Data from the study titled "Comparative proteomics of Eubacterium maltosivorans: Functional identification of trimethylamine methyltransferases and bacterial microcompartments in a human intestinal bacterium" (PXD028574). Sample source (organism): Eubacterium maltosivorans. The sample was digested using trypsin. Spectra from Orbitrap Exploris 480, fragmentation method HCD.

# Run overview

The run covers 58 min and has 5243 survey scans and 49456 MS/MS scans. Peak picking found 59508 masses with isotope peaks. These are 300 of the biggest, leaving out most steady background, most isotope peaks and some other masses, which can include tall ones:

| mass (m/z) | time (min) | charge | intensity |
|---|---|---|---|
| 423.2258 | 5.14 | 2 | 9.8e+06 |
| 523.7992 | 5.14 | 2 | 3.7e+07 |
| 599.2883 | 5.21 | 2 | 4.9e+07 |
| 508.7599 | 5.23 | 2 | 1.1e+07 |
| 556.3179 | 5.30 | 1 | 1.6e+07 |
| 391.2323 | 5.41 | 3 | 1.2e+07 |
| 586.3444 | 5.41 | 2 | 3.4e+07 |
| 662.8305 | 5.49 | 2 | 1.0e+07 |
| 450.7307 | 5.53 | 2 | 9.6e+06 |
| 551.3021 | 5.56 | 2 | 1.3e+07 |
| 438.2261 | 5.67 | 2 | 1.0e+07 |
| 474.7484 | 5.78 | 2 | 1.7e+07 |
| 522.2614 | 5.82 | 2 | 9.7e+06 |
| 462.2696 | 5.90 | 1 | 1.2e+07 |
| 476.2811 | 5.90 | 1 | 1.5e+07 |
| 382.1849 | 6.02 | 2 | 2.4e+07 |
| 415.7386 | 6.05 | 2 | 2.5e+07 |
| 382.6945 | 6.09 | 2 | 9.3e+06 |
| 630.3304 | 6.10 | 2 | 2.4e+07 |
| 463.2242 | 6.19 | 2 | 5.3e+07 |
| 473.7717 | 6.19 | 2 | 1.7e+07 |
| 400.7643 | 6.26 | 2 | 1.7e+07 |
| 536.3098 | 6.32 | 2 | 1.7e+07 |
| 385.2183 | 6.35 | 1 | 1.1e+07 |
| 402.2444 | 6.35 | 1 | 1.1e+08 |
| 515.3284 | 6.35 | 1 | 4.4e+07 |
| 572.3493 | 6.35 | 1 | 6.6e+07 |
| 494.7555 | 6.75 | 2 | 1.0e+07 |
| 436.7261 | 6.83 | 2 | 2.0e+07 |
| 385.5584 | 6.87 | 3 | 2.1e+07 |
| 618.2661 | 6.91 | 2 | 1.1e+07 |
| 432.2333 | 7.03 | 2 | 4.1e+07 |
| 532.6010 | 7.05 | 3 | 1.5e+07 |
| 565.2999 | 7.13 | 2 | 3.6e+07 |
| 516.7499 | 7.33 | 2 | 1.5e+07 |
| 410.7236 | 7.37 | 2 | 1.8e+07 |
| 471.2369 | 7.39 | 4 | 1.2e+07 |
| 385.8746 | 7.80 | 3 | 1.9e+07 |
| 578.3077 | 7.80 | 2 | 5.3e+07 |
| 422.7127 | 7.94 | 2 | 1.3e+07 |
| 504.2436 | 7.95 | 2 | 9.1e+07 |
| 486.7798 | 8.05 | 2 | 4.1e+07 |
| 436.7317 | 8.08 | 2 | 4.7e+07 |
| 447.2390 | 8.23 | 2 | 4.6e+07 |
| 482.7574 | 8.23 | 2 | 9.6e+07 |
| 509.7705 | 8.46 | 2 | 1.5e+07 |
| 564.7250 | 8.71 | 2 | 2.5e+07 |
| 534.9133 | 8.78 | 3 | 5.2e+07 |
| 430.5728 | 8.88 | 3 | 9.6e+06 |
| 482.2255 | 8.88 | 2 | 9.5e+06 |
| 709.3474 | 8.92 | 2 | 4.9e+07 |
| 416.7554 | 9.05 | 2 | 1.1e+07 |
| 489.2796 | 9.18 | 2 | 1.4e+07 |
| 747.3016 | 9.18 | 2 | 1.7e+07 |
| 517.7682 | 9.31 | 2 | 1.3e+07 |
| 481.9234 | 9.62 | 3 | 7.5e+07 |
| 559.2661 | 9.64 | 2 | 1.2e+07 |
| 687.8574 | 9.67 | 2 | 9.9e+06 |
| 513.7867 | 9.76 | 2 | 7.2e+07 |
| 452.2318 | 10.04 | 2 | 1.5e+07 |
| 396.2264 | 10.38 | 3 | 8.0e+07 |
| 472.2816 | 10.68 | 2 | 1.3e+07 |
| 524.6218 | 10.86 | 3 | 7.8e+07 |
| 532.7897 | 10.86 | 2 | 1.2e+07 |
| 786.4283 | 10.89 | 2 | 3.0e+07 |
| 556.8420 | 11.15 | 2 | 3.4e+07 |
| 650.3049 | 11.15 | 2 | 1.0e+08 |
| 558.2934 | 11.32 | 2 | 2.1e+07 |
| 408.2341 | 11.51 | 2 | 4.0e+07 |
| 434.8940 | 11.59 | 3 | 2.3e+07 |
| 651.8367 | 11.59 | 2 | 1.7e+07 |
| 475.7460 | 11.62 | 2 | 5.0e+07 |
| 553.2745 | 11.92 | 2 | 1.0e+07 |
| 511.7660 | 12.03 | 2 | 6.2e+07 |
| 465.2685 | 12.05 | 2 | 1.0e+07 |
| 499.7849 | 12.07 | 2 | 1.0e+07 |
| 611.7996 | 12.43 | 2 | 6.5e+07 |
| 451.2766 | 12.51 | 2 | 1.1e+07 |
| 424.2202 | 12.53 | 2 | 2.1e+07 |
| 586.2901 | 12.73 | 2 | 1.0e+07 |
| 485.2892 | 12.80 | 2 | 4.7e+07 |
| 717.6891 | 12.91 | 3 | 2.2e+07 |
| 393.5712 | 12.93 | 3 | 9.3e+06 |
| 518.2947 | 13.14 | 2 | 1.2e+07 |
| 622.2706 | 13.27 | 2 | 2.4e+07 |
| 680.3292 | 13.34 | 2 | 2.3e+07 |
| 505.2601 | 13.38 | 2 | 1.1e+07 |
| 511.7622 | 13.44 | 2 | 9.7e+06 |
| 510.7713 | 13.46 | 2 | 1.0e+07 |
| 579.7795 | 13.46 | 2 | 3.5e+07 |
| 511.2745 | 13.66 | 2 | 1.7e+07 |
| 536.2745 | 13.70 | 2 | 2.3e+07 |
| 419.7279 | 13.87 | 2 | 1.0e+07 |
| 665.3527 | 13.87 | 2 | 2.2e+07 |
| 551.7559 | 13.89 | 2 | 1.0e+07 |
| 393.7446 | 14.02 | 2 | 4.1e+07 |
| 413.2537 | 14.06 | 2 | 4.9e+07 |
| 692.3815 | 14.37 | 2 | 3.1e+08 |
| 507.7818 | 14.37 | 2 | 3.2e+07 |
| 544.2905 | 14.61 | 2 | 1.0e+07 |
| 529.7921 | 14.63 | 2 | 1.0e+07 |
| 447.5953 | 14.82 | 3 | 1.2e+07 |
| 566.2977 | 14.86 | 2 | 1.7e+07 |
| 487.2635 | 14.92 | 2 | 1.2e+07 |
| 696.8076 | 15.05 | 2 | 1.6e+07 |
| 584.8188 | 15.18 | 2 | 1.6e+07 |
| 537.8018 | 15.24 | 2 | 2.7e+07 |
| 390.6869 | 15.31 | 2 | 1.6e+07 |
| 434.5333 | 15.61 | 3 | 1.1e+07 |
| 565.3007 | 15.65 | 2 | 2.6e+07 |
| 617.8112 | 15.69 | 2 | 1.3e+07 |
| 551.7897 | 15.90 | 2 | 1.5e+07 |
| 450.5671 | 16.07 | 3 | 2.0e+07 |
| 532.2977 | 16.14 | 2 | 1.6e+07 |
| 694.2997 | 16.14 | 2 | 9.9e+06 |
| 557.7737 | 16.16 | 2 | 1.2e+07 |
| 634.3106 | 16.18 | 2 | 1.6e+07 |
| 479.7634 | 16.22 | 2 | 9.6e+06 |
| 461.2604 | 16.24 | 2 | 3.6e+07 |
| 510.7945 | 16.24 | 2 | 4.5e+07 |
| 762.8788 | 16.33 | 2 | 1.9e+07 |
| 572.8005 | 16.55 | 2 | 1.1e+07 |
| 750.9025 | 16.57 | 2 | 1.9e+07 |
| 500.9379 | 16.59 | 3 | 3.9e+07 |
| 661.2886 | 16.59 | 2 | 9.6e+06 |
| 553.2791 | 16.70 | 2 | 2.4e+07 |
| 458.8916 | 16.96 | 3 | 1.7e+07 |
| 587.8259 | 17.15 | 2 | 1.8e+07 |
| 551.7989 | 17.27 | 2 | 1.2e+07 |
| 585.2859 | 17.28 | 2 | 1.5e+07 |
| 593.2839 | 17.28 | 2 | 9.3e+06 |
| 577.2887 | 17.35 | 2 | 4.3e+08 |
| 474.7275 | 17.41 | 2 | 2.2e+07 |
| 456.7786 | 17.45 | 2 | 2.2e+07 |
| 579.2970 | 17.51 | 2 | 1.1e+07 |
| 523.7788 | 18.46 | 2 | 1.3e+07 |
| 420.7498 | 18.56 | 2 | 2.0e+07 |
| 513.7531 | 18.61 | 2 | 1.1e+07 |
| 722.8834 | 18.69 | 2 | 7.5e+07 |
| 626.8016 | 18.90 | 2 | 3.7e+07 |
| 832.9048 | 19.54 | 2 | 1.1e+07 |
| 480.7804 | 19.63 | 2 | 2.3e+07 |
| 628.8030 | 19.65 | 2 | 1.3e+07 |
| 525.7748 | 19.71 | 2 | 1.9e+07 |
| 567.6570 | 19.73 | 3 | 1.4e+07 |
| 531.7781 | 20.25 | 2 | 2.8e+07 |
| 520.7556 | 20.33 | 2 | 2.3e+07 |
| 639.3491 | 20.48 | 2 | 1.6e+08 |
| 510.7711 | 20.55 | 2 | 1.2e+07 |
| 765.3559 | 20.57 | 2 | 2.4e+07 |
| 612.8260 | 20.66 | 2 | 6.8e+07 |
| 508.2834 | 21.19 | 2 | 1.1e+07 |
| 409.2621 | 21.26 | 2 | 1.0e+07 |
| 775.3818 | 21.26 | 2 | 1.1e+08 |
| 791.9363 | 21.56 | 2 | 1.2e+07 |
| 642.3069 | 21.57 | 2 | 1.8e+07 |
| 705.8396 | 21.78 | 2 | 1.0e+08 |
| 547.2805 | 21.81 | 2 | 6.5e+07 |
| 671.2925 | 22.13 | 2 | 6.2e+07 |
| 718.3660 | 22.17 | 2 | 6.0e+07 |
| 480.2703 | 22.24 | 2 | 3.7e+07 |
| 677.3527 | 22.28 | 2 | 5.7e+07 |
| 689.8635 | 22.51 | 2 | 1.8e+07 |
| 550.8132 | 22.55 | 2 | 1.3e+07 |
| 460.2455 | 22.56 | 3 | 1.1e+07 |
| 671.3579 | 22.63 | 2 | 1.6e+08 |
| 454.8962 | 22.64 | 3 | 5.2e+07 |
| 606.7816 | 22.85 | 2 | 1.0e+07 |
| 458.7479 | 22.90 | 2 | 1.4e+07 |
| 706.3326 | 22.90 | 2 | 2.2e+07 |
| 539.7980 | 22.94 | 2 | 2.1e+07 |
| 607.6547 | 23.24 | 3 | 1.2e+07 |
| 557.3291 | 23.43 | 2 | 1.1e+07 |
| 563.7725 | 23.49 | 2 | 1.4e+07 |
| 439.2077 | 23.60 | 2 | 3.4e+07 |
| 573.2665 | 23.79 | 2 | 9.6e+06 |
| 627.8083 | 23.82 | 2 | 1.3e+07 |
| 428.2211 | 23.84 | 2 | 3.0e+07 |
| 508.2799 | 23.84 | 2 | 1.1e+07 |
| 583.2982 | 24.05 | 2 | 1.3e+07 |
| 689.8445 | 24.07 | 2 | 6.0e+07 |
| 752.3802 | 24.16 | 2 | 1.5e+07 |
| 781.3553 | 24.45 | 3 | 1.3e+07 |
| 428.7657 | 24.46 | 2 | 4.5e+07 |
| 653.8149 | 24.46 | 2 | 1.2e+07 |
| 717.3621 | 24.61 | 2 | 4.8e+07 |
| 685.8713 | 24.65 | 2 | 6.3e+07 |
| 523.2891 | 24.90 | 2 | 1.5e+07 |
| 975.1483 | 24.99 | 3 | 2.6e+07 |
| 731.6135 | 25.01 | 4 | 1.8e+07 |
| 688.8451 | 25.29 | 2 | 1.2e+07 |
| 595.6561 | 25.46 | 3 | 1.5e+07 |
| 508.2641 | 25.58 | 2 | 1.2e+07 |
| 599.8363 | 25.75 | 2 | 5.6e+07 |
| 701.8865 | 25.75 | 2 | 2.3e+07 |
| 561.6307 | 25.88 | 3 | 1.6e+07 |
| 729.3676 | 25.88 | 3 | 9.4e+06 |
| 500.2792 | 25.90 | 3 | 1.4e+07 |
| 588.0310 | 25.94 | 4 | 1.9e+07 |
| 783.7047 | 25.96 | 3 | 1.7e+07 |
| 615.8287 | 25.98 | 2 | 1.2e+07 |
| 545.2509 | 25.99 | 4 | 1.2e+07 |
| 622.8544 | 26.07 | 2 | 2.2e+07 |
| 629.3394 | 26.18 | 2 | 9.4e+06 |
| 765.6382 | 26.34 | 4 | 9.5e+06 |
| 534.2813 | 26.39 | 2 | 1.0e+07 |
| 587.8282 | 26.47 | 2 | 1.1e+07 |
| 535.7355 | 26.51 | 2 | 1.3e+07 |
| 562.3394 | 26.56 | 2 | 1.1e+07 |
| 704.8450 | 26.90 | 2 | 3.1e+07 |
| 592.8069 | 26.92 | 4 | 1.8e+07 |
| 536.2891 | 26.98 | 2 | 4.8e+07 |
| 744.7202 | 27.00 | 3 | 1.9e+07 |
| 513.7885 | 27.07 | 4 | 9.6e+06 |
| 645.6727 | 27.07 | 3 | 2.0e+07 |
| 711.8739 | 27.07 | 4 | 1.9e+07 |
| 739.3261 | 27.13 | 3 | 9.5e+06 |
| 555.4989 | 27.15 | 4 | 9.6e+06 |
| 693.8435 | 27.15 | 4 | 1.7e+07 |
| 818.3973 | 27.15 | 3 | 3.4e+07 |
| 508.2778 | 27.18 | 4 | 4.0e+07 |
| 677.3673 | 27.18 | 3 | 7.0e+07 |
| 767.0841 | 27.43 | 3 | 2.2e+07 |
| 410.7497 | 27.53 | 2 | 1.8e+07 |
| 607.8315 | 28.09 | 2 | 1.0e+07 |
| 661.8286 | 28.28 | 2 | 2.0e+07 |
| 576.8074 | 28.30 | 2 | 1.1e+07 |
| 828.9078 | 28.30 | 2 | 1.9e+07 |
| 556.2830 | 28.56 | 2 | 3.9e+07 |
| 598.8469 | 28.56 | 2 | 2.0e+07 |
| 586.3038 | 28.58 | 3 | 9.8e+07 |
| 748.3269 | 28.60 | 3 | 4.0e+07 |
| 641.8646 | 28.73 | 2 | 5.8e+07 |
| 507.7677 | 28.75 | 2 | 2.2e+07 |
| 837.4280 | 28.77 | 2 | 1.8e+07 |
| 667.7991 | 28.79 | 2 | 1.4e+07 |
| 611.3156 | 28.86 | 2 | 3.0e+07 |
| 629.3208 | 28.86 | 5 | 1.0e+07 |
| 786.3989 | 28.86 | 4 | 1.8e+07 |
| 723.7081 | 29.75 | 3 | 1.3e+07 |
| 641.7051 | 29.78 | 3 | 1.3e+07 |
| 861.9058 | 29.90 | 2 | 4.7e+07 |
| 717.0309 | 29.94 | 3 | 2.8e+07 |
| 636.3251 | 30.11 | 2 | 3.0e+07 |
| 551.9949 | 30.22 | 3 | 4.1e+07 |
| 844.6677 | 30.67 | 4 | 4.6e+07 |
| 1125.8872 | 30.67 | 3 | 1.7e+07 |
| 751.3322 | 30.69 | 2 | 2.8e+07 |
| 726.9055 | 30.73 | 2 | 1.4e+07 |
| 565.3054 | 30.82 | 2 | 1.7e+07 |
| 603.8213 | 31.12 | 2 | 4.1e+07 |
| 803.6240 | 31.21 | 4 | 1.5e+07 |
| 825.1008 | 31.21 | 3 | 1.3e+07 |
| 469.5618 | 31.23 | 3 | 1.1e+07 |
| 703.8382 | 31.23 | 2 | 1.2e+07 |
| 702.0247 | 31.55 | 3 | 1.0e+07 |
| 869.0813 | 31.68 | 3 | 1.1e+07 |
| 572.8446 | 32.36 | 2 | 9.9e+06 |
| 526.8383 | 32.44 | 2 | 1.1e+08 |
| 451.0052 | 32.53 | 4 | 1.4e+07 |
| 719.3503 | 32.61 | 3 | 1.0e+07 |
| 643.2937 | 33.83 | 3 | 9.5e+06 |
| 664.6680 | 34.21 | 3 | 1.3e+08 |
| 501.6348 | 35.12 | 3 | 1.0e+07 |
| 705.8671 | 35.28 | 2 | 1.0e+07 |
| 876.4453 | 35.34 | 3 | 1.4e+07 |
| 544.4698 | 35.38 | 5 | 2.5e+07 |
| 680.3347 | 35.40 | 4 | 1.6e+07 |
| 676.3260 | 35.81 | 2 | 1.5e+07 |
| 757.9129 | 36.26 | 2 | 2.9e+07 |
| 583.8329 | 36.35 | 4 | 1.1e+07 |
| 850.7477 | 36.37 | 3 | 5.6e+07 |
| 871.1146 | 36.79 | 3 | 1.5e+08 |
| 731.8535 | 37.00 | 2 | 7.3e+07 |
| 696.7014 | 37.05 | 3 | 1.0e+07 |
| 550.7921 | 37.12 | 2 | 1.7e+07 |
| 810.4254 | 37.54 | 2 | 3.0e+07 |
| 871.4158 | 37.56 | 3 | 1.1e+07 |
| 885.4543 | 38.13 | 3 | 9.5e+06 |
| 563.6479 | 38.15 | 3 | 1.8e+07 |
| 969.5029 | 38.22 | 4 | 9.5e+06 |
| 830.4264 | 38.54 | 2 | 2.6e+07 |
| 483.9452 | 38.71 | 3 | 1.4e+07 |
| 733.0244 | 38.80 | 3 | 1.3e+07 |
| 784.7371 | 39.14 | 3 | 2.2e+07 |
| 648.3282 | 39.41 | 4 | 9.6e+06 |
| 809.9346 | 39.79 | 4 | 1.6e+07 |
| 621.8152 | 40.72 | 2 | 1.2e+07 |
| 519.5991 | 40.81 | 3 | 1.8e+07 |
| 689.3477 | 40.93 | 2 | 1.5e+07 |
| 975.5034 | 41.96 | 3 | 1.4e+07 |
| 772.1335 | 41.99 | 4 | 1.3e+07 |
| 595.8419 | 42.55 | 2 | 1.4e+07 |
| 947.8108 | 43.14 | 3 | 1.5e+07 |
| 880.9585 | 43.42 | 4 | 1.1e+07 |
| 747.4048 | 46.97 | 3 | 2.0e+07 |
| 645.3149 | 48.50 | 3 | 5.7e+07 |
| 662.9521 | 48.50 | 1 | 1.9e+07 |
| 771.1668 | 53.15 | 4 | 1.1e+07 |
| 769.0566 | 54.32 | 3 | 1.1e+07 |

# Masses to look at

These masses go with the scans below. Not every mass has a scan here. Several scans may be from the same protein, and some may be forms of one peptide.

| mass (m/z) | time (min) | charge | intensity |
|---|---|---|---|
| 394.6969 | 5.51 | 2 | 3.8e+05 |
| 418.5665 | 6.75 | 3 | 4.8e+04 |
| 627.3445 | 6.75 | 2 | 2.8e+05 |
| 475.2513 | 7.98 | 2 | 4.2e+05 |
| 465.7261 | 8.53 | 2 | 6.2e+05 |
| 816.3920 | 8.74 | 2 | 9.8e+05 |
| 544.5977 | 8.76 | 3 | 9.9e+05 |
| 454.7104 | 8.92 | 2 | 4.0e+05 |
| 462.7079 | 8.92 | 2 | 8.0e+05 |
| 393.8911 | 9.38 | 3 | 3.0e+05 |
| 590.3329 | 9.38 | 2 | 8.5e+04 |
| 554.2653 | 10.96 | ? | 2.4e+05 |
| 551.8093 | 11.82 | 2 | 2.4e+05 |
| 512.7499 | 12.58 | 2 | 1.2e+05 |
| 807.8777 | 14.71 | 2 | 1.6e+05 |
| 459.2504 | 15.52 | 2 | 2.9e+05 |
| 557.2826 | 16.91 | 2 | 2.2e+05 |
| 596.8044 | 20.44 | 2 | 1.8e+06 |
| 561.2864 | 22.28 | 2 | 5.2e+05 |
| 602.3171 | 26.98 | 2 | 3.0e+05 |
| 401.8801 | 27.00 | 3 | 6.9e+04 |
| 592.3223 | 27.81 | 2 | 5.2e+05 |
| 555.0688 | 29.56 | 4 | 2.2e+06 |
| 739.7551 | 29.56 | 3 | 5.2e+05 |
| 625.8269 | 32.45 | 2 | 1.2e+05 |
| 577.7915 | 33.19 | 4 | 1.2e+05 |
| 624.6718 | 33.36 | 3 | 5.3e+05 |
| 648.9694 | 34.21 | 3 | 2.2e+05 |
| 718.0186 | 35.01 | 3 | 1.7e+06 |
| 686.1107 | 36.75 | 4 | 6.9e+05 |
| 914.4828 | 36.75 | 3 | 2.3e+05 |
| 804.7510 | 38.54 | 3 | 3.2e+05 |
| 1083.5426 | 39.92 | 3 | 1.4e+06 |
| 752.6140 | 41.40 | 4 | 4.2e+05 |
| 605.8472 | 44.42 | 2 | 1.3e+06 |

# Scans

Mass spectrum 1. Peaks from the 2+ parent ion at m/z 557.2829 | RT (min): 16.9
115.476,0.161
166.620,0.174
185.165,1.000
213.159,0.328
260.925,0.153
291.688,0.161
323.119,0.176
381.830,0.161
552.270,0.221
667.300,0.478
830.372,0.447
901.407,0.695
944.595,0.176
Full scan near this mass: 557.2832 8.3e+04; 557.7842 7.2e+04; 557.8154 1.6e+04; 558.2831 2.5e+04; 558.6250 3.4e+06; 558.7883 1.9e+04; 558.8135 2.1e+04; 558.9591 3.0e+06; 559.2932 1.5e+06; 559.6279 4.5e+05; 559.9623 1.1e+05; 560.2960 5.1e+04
Assignment: VIAYN[+0.9840]GFGSGK, probability 90%
Protein: Hydroxyacid dehydrogenase (CPZ25_012655, A0A4P9CBC8)
Peak identities:
185.165: a2
213.159: b2
552.270: y6
667.300: y7
830.372: y8
901.407: y9

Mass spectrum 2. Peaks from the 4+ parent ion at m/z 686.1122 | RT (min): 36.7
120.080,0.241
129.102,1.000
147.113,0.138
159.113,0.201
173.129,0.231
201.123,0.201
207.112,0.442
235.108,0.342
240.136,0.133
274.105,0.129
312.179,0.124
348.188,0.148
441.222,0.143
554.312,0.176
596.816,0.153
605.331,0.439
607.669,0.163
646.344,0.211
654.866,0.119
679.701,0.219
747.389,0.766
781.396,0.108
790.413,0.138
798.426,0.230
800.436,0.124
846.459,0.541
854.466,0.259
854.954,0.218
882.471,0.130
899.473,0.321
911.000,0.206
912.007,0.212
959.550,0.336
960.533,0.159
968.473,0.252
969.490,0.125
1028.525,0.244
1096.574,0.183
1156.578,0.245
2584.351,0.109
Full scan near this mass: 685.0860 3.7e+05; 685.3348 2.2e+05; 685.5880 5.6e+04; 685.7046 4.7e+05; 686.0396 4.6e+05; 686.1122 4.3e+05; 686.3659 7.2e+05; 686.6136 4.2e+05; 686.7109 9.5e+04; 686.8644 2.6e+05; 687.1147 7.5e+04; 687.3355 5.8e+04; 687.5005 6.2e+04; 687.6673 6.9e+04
Assignment: LSVGDTVKPGQVFGTVQETLMIEHR, probability 90%
Protein: V-type ATP synthase alpha chain (atpA, A0A4P9C5I3)
Peak identities:
120.080: imm. F
173.129: a2
201.123: b2
274.105: internal GDT
312.179: y2
441.222: y3
554.312: y4
781.396: y6-NH3
798.426: y6
800.436: b8
899.473: y7
1028.525: y8
1156.578: y9
Probable second peptide in the scan: SFIKEYAEKLVTAEEAVK, 3+, precursor 685.70. Ions: y1 147.113, b2 235.108, b5 605.331, y6 646.344, y7 747.389, y8 846.459, b8 968.473, b9 1096.574

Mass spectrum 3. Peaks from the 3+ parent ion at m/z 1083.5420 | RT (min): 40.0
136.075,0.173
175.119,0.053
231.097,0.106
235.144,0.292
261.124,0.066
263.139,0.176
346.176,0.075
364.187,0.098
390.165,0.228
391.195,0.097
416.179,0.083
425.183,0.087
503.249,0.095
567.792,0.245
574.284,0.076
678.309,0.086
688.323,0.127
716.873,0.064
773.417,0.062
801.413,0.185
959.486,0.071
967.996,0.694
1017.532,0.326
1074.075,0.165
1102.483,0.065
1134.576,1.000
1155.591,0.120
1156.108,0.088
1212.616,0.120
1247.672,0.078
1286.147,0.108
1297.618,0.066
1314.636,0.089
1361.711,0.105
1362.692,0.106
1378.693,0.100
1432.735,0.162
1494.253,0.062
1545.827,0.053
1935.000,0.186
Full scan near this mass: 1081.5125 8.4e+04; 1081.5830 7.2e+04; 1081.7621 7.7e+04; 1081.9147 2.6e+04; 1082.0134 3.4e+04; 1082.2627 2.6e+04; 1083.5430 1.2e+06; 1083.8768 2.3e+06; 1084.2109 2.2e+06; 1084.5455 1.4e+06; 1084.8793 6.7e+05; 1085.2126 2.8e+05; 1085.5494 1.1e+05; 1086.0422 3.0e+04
Assignment: YVTEGQFNYIVPYEIANIPEAKEEYIR, probability 99%
Protein: Flavin-dependent thymidylate synthase (thyX, A0A4P9C6U2)
Peak identities:
136.075: imm. Y
175.119: y1
231.097: internal TE
235.144: a2
261.124: internal PY
263.139: b2
346.176: b3-H2O
364.187: b3
390.165: internal PYE
391.195: internal NYI
416.179: internal TEGQ
425.183: internal FNY
503.249: internal PYEI
567.792: y9(2+)
574.284: internal PYEIA
678.309: b6
716.873: y12(2+)
773.417: y13(2+)
959.486: y16-NH3(2+)
967.996: y16(2+)
1017.532: y17(2+)
1074.075: y18(2+)
1102.483: b9
1134.576: y9
1155.591: y19(2+)
1212.616: y20(2+)
1247.672: y10
1286.147: y21(2+)
1297.618: b11-NH3
1314.636: b11
1361.711: y11
1378.693: y23(2+)
1432.735: y12
1545.827: y13
1935.000: y16

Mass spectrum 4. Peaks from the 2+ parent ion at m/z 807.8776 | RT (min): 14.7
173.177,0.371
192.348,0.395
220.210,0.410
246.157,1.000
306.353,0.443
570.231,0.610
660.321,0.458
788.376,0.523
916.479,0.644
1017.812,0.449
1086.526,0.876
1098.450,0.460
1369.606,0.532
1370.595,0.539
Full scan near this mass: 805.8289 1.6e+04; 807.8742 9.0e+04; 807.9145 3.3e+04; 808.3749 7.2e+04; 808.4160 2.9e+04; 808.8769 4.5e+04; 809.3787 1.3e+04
Assignment: [-17.0265]-QAANMAEKQGIEDAR, probability 90%
Protein: Flavin-dependent thymidylate synthase (thyX, A0A4P9C6U2)
Peak identities:
246.157: y2
570.231: b6
660.321: y6
788.376: y7
916.479: y8
1369.606: b13

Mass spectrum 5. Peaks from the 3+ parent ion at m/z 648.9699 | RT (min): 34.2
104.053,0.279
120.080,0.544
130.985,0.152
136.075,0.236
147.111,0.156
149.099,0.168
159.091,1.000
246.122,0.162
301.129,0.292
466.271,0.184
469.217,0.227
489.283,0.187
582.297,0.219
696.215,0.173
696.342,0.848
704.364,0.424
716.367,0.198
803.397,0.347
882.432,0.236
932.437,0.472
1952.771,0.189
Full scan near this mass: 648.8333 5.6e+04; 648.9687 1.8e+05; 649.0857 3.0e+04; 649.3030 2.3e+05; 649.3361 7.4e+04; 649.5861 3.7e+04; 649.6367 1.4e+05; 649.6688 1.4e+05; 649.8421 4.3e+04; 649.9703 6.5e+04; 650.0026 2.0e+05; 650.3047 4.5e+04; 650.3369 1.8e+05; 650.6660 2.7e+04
Assignment: HYPAINWMESYSGYVK, probability 99%
Protein: V-type ATP synthase alpha chain (atpA, A0A4P9C5I3)
Peak identities:
104.053: imm. M
136.075: imm. Y
147.111: y1
159.091: imm. W
301.129: b2
466.271: y4
469.217: b4
582.297: b5
696.342: b6
716.367: y6
803.397: y7
882.432: b7
932.437: y8

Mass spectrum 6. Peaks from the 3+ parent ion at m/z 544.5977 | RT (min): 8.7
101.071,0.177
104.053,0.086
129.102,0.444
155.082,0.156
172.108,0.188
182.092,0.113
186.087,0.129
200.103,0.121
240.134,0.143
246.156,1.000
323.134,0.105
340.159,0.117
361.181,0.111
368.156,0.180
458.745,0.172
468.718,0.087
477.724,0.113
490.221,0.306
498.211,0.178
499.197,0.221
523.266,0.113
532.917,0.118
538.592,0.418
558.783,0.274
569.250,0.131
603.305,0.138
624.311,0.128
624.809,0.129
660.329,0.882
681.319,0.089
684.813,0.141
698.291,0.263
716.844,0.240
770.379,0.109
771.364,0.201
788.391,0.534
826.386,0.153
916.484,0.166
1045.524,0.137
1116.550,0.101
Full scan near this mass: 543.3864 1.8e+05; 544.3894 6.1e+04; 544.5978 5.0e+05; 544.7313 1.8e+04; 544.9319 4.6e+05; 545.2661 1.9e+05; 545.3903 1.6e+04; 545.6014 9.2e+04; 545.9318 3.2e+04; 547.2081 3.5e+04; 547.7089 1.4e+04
Against scan 4, this peptide measures about 17.03 Da heavier. The peaks in common include that scan's y2, y6, y7 and y8.
Assignment: QAANMAEKQGIEDAR, probability 99%
Protein: Flavin-dependent thymidylate synthase (thyX, A0A4P9C6U2)
Peak identities:
101.071: a1
104.053: imm. M
172.108: a2
182.092: b2-H2O
186.087: internal AN
200.103: b2
246.156: y2
361.181: y3
368.156: b4-NH3
458.745: y8(2+)
477.724: b9-H2O(2+)
490.221: y4
498.211: b5-H2O
499.197: b5-NH3
523.266: y9(2+)
538.592: precursor-H2O(3+)
558.783: y10(2+)
569.250: b6-H2O
603.305: y5
624.311: y11(2+)
624.809: y11(2+) iso1
660.329: y6
681.319: y12(2+)
684.813: b13-H2O(2+)
698.291: b7-H2O
716.844: y13(2+)
770.379: y7-H2O
771.364: y7-NH3
788.391: y7
826.386: b8-H2O
916.484: y8
1045.524: y9
1116.550: y10

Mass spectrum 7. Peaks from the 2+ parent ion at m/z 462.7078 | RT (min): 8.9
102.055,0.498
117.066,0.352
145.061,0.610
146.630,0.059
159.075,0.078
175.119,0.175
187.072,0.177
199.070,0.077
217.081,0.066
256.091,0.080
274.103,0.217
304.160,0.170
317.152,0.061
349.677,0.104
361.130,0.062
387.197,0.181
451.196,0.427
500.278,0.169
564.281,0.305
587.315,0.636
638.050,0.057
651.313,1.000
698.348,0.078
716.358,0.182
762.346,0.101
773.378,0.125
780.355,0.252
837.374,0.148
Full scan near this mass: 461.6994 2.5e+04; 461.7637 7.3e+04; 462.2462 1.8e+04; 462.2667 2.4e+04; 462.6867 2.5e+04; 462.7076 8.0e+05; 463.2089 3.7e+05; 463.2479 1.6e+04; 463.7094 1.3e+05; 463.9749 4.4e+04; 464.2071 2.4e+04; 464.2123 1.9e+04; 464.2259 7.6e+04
Assignment: SGESIM[+15.9949]ER, probability 99%
Protein: V-type ATP synthase alpha chain (atpA, A0A4P9C5I3)
Peak identities:
102.055: imm. E
117.066: a2
145.061: b2
159.075: internal GE-CO
175.119: y1
187.072: internal GE
199.070: internal ES-H2O
217.081: internal ES
256.091: b3-H2O
274.103: b3
304.160: y2
317.152: y5-H2O(2+)
361.130: b4
387.197: y3-CH4SO
451.196: y3
500.278: y4-CH4SO
564.281: y4
587.315: y5-CH4SO
651.313: y5
716.358: y6-CH4SO
762.346: y6-H2O
773.378: y7-CH4SO
780.355: y6
837.374: y7

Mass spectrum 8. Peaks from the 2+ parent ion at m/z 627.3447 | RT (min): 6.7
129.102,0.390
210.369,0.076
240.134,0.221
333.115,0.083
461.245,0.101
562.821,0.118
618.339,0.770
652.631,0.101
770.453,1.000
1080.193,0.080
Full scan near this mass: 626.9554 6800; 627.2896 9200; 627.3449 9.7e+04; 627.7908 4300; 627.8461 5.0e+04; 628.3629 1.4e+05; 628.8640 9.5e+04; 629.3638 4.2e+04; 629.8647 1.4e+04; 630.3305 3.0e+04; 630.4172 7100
Assignment: EPEKPLVTGQR, probability 90%
Protein: V-type ATP synthase alpha chain (atpA, A0A4P9C5I3)
Peak identities:
461.245: y4
562.821: y10(2+)
618.339: precursor-H2O(2+)
770.453: y7

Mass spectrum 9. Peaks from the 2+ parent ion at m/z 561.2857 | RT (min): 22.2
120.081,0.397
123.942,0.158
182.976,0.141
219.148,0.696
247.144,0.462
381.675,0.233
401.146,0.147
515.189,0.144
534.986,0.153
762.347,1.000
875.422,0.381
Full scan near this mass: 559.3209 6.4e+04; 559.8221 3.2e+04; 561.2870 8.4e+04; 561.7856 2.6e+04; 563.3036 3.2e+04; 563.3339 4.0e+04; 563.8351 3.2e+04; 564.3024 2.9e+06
Assignment: FVLPNACETK, probability 60%
Protein: Flavin-dependent thymidylate synthase (thyX, A0A4P9C6U2), if the peptide is right
Peak identities:
120.081: imm. F
219.148: a2
247.144: b2
381.675: y7(2+)
515.189: internal PNACE
762.347: y7
875.422: y8

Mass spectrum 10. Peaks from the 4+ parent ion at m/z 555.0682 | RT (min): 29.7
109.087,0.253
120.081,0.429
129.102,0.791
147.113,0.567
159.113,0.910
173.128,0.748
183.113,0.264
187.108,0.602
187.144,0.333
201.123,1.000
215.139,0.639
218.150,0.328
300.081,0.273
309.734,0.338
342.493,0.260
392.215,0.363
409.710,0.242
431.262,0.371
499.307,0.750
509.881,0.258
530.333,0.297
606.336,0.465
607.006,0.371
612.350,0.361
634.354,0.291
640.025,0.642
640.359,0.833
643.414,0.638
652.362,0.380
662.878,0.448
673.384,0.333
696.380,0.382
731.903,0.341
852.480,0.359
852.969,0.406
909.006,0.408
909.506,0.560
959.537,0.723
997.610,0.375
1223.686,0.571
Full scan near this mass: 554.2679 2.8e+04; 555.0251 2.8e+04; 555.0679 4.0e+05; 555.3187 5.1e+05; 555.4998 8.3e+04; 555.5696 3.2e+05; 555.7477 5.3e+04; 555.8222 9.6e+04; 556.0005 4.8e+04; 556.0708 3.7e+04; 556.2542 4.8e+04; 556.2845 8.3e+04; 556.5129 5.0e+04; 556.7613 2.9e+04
Assignment: LSVTLIEHTPEPEKLVAAAAK, probability 99%
Protein: Flavin-dependent thymidylate synthase (thyX, A0A4P9C6U2)
Peak identities:
129.102: y1-H2O
147.113: y1
159.113: internal SV-CO
173.128: a2
183.113: b2-H2O
187.108: internal SV
187.144: internal TL-CO
201.123: b2
215.139: internal TL
218.150: y2
431.262: y5
499.307: y10(2+)
530.333: y6
606.336: y17(3+)
612.350: y12(2+)
640.025: y18(3+)
640.359: y18(3+) iso1
643.414: y7
662.878: y13(2+)
852.480: y16(2+)
909.006: y17(2+)
909.506: y17(2+) iso1
959.537: y18(2+)
997.610: y10
1223.686: y12

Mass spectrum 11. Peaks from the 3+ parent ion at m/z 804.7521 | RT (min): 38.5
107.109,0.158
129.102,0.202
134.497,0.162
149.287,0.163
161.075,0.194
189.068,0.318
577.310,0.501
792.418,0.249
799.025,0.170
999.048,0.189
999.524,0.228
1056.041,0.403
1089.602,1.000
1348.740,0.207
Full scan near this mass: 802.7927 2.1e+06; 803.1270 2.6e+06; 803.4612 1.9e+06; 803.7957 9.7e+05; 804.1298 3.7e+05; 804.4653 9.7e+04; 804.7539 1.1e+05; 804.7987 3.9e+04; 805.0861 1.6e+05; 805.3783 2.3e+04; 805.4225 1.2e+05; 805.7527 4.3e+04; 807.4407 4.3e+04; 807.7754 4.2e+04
Assignment: GMINAETIAYMKPTAYLINAAR, probability 60%
Protein: Hydroxyacid dehydrogenase (CPZ25_012655, A0A4P9CBC8), if the peptide is right
Peak identities:
161.075: a2
189.068: b2
1056.041: y19(2+)
1089.602: y10
1348.740: y12

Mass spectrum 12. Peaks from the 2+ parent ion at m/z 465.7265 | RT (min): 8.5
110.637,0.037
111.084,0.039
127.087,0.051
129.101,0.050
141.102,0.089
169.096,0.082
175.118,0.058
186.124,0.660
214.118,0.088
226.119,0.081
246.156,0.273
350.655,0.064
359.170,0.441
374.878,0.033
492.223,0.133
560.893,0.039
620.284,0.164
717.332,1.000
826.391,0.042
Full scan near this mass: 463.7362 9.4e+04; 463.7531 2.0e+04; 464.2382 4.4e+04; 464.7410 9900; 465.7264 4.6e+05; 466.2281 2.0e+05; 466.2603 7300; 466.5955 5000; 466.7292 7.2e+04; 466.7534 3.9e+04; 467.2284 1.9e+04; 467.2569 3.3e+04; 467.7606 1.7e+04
Assignment: NVPQMDAR, probability 99%
Protein: Hydroxyacid dehydrogenase (CPZ25_012655, A0A4P9CBC8)
Peak identities:
175.118: y1
186.124: a2
214.118: b2
226.119: internal PQ
246.156: y2
350.655: y6-NH3(2+)
359.170: y6(2+)
492.223: y4
620.284: y5
717.332: y6

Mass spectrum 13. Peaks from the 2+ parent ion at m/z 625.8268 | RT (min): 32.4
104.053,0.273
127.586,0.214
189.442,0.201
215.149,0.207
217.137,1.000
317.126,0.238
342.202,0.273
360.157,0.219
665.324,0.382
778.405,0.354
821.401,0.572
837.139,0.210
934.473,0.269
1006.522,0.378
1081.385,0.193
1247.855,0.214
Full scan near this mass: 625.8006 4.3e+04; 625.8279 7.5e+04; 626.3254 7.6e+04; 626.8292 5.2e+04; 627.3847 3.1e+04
Assignment: MLDLLFQENK, probability 90%
Protein: V-type ATP synthase alpha chain (atpA, A0A4P9C5I3)
Peak identities:
104.053: imm. M
217.137: a2
342.202: internal LDL
360.157: b3
665.324: y5
778.405: y6
1006.522: y8

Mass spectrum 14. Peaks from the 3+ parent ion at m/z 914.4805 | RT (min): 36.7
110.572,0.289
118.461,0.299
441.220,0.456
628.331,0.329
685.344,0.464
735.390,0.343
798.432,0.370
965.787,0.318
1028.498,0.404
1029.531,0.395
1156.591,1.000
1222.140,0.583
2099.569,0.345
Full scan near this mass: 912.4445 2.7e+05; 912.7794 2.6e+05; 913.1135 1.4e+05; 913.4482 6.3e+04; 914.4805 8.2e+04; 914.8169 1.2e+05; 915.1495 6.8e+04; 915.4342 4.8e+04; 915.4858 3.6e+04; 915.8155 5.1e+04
Same neutral mass as scan 2, in a different charge state and at about the same time. The peaks in common include that scan's y3, y6 and y9.
Assignment: LSVGDTVKPGQVFGTVQETLMIEHR, probability 60%
Protein: V-type ATP synthase alpha chain (atpA, A0A4P9C5I3), if the peptide is right
Peak identities:
441.220: y3
628.331: y10(2+)
685.344: y5
735.390: b15-NH3(2+)
798.432: y6
1156.591: y9

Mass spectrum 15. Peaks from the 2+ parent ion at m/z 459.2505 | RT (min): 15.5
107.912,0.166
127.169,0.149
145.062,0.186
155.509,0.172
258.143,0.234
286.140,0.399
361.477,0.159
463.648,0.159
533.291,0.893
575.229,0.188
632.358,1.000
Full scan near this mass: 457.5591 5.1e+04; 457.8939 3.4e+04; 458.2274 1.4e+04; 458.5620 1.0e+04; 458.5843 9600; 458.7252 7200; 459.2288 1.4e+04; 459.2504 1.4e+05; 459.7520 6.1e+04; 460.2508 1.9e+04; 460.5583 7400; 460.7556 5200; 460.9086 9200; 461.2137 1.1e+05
Assignment: DGLVGSELK, probability 90%
Protein: Hydroxyacid dehydrogenase (CPZ25_012655, A0A4P9CBC8)
Peak identities:
145.062: a2
258.143: a3
286.140: b3
533.291: y5
632.358: y6

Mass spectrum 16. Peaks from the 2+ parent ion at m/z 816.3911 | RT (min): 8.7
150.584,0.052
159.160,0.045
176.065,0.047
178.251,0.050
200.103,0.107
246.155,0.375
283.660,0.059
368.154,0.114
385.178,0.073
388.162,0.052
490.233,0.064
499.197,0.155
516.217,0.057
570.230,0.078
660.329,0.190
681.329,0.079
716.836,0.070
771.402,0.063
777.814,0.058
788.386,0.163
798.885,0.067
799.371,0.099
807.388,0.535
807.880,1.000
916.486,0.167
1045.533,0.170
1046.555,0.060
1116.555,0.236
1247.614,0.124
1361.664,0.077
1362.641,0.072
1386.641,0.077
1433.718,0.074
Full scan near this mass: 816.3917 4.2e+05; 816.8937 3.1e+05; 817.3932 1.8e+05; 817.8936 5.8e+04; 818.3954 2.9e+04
Same neutral mass as scan 6, in a different charge state and at about the same time. The peaks in common include that scan's y4, y6, y7, y8, y9, y10, y12(2+) and y13(2+).
Assignment: QAANMAEKQGIEDAR, probability 99%
Protein: Flavin-dependent thymidylate synthase (thyX, A0A4P9C6U2)
Peak identities:
200.103: b2
246.155: y2
368.154: b4-NH3
385.178: b4
388.162: internal AANM
490.233: y4
499.197: b5-NH3
516.217: b5
570.230: b6-NH3
660.329: y6
681.329: y12(2+)
716.836: y13(2+)
788.386: y7
807.388: precursor-H2O(2+)
807.880: precursor-NH3(2+)
916.486: y8
1045.533: y9
1116.555: y10
1247.614: y11
1361.664: y12
1386.641: b13

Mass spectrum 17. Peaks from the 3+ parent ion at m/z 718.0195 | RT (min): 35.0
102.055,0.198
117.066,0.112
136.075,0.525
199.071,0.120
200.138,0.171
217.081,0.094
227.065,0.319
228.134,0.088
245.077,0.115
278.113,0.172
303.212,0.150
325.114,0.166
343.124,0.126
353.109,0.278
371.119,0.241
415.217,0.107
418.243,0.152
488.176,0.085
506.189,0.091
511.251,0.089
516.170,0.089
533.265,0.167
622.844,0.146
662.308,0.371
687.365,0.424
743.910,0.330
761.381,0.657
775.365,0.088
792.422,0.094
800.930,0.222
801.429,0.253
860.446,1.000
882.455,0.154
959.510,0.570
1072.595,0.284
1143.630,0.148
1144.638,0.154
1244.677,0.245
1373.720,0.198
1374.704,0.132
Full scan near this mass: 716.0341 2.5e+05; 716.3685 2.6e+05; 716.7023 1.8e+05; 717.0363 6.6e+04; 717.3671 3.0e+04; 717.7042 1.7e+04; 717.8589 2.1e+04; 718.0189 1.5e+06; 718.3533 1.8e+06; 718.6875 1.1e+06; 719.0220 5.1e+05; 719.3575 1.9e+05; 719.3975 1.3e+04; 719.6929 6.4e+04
Assignment: EDGSYNIETALVVVEDDRK, probability 99%
Protein: V-type ATP synthase alpha chain (atpA, A0A4P9C5I3)
Peak identities:
102.055: a1
136.075: imm. Y
200.138: internal NI-CO
217.081: a2
227.065: b2-H2O
228.134: internal NI
245.077: b2
278.113: internal YN
303.212: y2
371.119: b4-H2O
415.217: internal IETA
418.243: y3
533.265: y4
622.844: y11(2+)
662.308: y5
687.365: y12(2+)
743.910: y13(2+)
761.381: y6
792.422: y14-NH3(2+)
800.930: y14(2+)
801.429: y14(2+) iso1
860.446: y7
882.455: y15(2+)
959.510: y8
1072.595: y9
1143.630: y10
1144.638: y10 iso1
1244.677: y11
1373.720: y12

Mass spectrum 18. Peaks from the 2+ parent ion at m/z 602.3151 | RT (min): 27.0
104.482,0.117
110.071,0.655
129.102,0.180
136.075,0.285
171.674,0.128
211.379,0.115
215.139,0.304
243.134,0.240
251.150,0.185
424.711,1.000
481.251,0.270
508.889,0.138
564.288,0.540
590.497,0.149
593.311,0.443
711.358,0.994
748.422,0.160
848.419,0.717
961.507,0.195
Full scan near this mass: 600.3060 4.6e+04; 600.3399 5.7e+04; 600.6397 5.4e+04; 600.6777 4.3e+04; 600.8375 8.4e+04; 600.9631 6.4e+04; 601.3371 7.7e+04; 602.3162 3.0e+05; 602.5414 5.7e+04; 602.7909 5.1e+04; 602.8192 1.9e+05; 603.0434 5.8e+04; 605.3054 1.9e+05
Assignment: ELLHFFNQR, probability 99%
Protein: Flavin-dependent thymidylate synthase (thyX, A0A4P9C6U2)
Peak identities:
110.071: imm. H
215.139: a2
243.134: b2
251.150: internal LH
424.711: y6(2+)
481.251: y7(2+)
564.288: y4
593.311: precursor-H2O(2+)
711.358: y5
848.419: y6
961.507: y7

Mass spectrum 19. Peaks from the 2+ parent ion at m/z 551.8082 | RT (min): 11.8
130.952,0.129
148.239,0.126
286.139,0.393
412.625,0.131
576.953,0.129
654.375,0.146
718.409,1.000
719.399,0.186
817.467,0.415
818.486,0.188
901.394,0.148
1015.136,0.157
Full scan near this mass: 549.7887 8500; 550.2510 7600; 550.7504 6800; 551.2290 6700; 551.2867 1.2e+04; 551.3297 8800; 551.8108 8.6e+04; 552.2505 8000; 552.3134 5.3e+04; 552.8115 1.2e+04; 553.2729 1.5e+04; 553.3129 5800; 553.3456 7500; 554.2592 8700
Relative to scan 15, this peptide measures about 185.12 Da heavier. Shared peaks include scan 15's b3. Shifted by that mass: scan 15's y5 to 718.409 (y7 here), y6 to 817.467 (y8 here).
Assignment: DGLVGSELKGK, probability 60%
Protein: Hydroxyacid dehydrogenase (CPZ25_012655, A0A4P9CBC8), if the peptide is right
Peak identities:
286.139: b3
718.409: y7
817.467: y8

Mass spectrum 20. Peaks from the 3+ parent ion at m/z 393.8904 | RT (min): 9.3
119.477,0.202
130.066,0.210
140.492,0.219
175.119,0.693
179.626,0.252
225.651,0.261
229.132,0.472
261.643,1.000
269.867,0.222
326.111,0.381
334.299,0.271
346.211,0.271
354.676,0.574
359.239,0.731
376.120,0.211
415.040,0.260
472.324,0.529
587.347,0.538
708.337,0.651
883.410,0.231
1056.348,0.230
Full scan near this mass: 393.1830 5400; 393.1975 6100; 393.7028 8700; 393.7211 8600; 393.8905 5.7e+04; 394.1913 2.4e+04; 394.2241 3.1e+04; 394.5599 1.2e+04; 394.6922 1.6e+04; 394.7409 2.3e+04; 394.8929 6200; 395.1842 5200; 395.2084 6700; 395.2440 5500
Assignment: IRHDADLLAR, probability 99%
Protein: Putative gluconeogenesis factor (CPZ25_008425, A0A4P9C9F8)
Peak identities:
175.119: y1
229.132: y2-NH3
261.643: b4(2+)
354.676: b6(2+)
359.239: y3
472.324: y4
587.347: y5
708.337: b6

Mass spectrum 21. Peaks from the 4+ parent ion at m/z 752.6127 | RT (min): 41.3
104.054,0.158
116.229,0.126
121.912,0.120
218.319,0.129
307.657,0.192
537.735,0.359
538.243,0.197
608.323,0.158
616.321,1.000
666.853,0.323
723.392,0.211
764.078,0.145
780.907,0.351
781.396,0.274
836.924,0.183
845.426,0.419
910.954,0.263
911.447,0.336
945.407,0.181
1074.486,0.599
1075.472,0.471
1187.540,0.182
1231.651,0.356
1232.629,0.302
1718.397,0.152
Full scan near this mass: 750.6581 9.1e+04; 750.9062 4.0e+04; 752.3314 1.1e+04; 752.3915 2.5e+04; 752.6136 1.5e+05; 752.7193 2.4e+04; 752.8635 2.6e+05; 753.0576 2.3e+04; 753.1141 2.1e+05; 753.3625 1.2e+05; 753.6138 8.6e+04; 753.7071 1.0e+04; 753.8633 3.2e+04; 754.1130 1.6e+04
Assignment: LC[+71.0371]YSHAGAAEIMEDLTPENVDKFLNR, probability 35%
Protein: Flavin-dependent thymidylate synthase (thyX, A0A4P9C6U2), if the peptide is right
Peak identities:
104.054: imm. M
537.735: b10(2+)
538.243: b4
616.321: y10(2+)
666.853: y11(2+)
723.392: y12(2+)
780.907: y13(2+)
836.924: y14-NH3(2+)
845.426: y14(2+)
910.954: y15(2+)
945.407: b9
1074.486: b10
1187.540: b11
1231.651: y10

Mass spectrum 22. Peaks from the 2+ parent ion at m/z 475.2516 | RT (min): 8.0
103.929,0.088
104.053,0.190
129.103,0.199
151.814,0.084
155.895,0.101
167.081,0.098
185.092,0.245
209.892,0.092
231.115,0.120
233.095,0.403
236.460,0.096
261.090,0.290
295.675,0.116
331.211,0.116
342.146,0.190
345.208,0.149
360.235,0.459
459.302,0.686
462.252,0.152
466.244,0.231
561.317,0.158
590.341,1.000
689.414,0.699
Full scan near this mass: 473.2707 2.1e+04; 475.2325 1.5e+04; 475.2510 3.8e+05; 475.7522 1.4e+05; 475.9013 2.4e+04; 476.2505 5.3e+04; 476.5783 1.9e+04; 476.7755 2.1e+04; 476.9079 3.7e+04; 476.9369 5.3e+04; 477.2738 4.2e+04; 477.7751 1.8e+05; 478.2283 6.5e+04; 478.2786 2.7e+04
Assignment: EMVMVGRK, probability 99%
Protein: V-type ATP synthase alpha chain (atpA, A0A4P9C5I3)
Peak identities:
104.053: imm. M
129.103: y1-H2O
231.115: internal MV
233.095: a2
261.090: b2
295.675: y5(2+)
342.146: b3-H2O
345.208: y6(2+)
360.235: y3
459.302: y4
466.244: precursor-H2O(2+)
590.341: y5
689.414: y6

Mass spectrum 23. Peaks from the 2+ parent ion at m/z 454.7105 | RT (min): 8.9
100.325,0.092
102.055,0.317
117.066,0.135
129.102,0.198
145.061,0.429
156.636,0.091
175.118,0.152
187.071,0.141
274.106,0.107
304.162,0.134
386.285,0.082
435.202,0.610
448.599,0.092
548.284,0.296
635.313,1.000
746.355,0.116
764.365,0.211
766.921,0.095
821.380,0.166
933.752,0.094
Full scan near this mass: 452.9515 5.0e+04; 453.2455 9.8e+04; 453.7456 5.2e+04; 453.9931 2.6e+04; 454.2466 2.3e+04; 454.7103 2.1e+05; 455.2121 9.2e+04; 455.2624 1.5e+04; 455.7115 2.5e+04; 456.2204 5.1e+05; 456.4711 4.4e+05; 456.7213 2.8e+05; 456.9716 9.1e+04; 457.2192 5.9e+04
Against scan 7, this peptide measures about 15.99 Da lighter. The peaks in common include that scan's b2, b3, y1 and y2. Shifted by that mass: scan 7's y3 to 435.202, y4 to 548.284, y5 to 635.313, y6 to 764.365, y7 to 821.380.
Assignment: SGESIMER, probability 99%
Protein: V-type ATP synthase alpha chain (atpA, A0A4P9C5I3)
Peak identities:
102.055: imm. E
117.066: a2
145.061: b2
175.118: y1
187.071: internal GE
274.106: b3
304.162: y2
435.202: y3
548.284: y4
635.313: y5
746.355: y6-H2O
764.365: y6
821.380: y7

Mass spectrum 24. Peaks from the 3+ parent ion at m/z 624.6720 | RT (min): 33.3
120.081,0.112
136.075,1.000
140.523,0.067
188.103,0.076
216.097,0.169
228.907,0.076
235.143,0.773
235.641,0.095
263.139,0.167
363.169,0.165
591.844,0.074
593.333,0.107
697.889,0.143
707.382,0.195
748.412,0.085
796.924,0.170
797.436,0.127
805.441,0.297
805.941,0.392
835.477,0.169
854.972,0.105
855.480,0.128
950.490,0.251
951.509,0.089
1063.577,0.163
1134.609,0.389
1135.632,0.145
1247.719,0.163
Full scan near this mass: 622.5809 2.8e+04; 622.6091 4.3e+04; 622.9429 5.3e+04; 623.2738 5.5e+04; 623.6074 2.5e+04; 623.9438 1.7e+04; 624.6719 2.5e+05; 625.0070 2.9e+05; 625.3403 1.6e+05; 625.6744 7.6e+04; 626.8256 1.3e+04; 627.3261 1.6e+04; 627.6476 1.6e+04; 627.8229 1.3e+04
Assignment: YVNTFLALDKNLAYAR, probability 99%
Protein: V-type ATP synthase alpha chain (atpA, A0A4P9C5I3)
Peak identities:
120.081: imm. F
136.075: imm. Y
188.103: internal NT-CO
216.097: internal NT
235.143: a2
263.139: b2
593.333: y5
697.889: y12(2+)
707.382: y6
748.412: y13(2+)
796.924: y14-NH3(2+)
805.441: y14(2+)
805.941: y14(2+) iso1
835.477: y7
854.972: y15(2+)
855.480: y15(2+) iso1
950.490: y8
1063.577: y9
1134.609: y10
1247.719: y11

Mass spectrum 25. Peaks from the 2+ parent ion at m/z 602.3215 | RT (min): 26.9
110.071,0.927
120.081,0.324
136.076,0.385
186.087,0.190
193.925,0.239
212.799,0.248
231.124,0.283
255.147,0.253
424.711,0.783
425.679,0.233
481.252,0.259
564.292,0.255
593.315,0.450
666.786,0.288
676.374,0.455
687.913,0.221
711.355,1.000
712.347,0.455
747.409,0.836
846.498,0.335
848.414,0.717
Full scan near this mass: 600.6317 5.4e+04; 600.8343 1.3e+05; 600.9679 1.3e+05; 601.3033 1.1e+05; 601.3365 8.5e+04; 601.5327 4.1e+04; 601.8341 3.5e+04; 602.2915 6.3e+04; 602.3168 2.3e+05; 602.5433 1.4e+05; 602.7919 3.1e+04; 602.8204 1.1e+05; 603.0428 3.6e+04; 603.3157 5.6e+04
The same precursor as scan 18 and at about the same time. Recurring here: that scan's y4, y5, y6, y6(2+) and y7(2+).
Assignment: ELLHFFNQR, probability 90%
Protein: Flavin-dependent thymidylate synthase (thyX, A0A4P9C6U2)
Peak identities:
110.071: imm. H
120.081: imm. F
424.711: y6(2+)
481.252: y7(2+)
564.292: y4
593.315: precursor-H2O(2+)
711.355: y5
848.414: y6

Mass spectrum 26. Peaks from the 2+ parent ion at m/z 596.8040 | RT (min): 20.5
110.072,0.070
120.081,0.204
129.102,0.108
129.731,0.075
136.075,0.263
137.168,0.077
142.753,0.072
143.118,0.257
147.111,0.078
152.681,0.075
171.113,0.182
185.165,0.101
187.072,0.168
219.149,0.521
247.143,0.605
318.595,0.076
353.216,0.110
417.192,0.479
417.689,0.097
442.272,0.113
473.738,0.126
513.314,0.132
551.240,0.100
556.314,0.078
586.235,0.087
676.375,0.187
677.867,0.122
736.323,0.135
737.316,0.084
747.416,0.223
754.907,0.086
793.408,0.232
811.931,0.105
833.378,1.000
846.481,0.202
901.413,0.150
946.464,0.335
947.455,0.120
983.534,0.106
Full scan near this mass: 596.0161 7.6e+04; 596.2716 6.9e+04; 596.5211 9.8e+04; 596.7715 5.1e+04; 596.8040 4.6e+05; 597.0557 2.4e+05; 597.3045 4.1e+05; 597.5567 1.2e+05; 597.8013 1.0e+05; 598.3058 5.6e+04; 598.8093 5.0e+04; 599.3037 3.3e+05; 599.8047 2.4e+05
Assignment: FVLPNAC[+71.0371]ETK, probability 70%
Protein: Flavin-dependent thymidylate synthase (thyX, A0A4P9C6U2), if the peptide is right
Peak identities:
120.081: imm. F
129.102: y1-H2O
147.111: y1
219.149: a2
247.143: b2
417.192: y7(2+)
473.738: y8(2+)
551.240: y4
736.323: y6
833.378: y7
946.464: y8

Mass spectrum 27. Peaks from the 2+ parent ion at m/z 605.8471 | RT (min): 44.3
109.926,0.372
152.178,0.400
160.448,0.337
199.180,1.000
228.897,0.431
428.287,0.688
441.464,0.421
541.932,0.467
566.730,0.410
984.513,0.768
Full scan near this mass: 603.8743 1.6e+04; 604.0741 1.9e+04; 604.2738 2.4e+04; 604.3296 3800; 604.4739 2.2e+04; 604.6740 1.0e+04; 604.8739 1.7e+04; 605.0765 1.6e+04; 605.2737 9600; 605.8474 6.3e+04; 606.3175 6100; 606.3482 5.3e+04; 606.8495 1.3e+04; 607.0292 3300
Assignment: IIDFFFPIAK, probability 60%
Protein: V-type ATP synthase alpha chain (atpA, A0A4P9C5I3), if the peptide is right
Peak identities:
199.180: a2
428.287: y4
984.513: y8

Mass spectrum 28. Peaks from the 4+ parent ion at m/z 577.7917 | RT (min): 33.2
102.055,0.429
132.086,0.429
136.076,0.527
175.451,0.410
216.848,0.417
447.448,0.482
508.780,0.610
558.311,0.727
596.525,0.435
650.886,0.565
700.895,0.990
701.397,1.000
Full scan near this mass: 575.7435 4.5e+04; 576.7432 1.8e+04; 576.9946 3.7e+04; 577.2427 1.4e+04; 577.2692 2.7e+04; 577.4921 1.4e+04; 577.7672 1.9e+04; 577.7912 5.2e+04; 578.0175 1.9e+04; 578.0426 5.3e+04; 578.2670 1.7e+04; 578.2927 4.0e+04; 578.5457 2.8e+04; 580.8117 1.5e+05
Assignment: EDGSYNIETALVVVEDDRKR, probability 60%
Protein: V-type ATP synthase alpha chain (atpA, A0A4P9C5I3), if the peptide is right
Peak identities:
102.055: a1
136.076: imm. Y
508.780: y8(2+)
558.311: y9(2+)
700.895: y12(2+)
701.397: y12(2+) iso1

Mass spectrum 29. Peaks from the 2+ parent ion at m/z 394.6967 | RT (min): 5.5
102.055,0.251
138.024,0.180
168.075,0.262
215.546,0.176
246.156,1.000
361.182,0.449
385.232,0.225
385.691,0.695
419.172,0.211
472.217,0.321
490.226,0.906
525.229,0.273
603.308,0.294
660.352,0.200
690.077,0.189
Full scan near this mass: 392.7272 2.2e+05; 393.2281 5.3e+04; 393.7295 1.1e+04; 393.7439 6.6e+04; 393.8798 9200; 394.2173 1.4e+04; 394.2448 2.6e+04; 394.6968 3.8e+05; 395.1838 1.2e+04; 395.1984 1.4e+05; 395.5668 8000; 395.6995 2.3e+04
Compared with scan 6, the neutral mass is about 843.39 Da lighter. Recurring here: scan 6's y2, y3, y4 and y5.
Assignment: QGIEDAR, probability 99%
Protein: Flavin-dependent thymidylate synthase (thyX, A0A4P9C6U2)
Peak identities:
102.055: imm. E
168.075: b2-H2O
246.156: y2
361.182: y3
385.691: precursor-H2O(2+)
472.217: y4-H2O
490.226: y4
525.229: b5-H2O
603.308: y5

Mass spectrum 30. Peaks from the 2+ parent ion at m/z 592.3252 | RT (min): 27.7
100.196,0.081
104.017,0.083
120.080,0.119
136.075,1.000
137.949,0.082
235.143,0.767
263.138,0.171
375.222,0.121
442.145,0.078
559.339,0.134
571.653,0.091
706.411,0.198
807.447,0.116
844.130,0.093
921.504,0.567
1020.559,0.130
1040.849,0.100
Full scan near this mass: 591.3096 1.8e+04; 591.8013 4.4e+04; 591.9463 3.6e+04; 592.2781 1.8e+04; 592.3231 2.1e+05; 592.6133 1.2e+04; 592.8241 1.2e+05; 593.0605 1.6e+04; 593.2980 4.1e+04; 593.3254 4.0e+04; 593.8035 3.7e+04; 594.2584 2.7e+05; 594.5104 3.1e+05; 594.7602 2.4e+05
Assignment: YVNTFLALDK, probability 90%
Protein: V-type ATP synthase alpha chain (atpA, A0A4P9C5I3)
Peak identities:
120.080: imm. F
136.075: imm. Y
235.143: a2
263.138: b2
375.222: y3
559.339: y5
706.411: y6
807.447: y7
921.504: y8
1020.559: y9

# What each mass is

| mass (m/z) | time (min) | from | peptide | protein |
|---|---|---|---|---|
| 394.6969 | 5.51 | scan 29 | QGIEDAR | thyX |
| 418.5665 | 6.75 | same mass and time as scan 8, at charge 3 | EPEKPLVTGQR | atpA |
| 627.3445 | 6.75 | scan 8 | EPEKPLVTGQR | atpA |
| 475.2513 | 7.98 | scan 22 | EMVMVGRK | atpA |
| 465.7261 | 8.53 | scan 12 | NVPQMDAR | Hydroxyacid dehydrogenase (A0A4P9CBC8) |
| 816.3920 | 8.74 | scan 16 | QAANMAEKQGIEDAR | thyX |
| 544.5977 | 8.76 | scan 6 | QAANMAEKQGIEDAR | thyX |
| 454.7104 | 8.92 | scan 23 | SGESIMER | atpA |
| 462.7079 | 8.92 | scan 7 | SGESIM[+15.9949]ER | atpA |
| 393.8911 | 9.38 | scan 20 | IRHDADLLAR | Putative gluconeogenesis factor (A0A4P9C9F8) |
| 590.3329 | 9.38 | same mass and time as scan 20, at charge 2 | IRHDADLLAR | Putative gluconeogenesis factor (A0A4P9C9F8) |
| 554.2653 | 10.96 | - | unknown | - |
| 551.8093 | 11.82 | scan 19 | DGLVGSELKGK (uncertain) | Hydroxyacid dehydrogenase (A0A4P9CBC8), if the peptide is right |
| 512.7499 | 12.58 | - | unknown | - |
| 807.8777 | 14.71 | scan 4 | [-17.0265]-QAANMAEKQGIEDAR | thyX |
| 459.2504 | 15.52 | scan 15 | DGLVGSELK | Hydroxyacid dehydrogenase (A0A4P9CBC8) |
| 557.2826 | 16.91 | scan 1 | VIAYN[+0.9840]GFGSGK | Hydroxyacid dehydrogenase (A0A4P9CBC8) |
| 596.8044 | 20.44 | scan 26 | FVLPNAC[+71.0371]ETK (uncertain) | thyX, if the peptide is right |
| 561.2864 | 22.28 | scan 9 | FVLPNACETK (uncertain) | thyX, if the peptide is right |
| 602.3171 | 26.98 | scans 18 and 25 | ELLHFFNQR | thyX |
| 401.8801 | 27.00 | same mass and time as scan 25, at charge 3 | ELLHFFNQR | thyX |
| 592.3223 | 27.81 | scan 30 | YVNTFLALDK | atpA |
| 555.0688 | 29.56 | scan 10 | LSVTLIEHTPEPEKLVAAAAK | thyX |
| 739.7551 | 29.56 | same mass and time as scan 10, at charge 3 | LSVTLIEHTPEPEKLVAAAAK | thyX |
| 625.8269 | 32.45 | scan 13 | MLDLLFQENK | atpA |
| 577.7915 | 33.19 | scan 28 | EDGSYNIETALVVVEDDRKR (uncertain) | atpA, if the peptide is right |
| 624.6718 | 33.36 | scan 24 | YVNTFLALDKNLAYAR | atpA |
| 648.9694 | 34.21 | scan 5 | HYPAINWMESYSGYVK | atpA |
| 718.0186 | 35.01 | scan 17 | EDGSYNIETALVVVEDDRK | atpA |
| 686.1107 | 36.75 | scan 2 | LSVGDTVKPGQVFGTVQETLMIEHR | atpA |
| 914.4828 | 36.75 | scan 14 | LSVGDTVKPGQVFGTVQETLMIEHR (uncertain) | atpA, if the peptide is right |
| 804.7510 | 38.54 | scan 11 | GMINAETIAYMKPTAYLINAAR (uncertain) | Hydroxyacid dehydrogenase (A0A4P9CBC8), if the peptide is right |
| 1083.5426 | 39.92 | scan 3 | YVTEGQFNYIVPYEIANIPEAKEEYIR | thyX |
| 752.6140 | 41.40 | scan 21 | LC[+71.0371]YSHAGAAEIMEDLTPENVDKFLNR (only a guess) | thyX, if the peptide is right |
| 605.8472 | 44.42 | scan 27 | IIDFFFPIAK (uncertain) | atpA, if the peptide is right |

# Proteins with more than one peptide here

- Scans 1, 12 and 15: 3 peptides of Hydroxyacid dehydrogenase (CPZ25_012655, A0A4P9CBC8). These scans cover residues 120-127, 135-143 and 170-180 of its 316 residues. Scans 11 and 19 may belong here too.
- Scans 2, 5, 7, 8, 13, 17, 22, 23, 24 and 30: 9 peptides of V-type ATP synthase alpha chain (atpA, A0A4P9C5I3). These scans cover residues 33-40, 130-154, 170-188, 212-222, 289-296, 414-445 and 466-475 of its 595 residues. Scans 14, 27 and 28 may belong here too.
- Scans 3, 4, 6, 10, 16, 18, 25 and 29: 5 peptides of Flavin-dependent thymidylate synthase (thyX, A0A4P9C6U2). These scans cover residues 5-25, 96-122, 155-169 and 188-196 of its 256 residues. Scans 9, 21 and 26 may belong here too.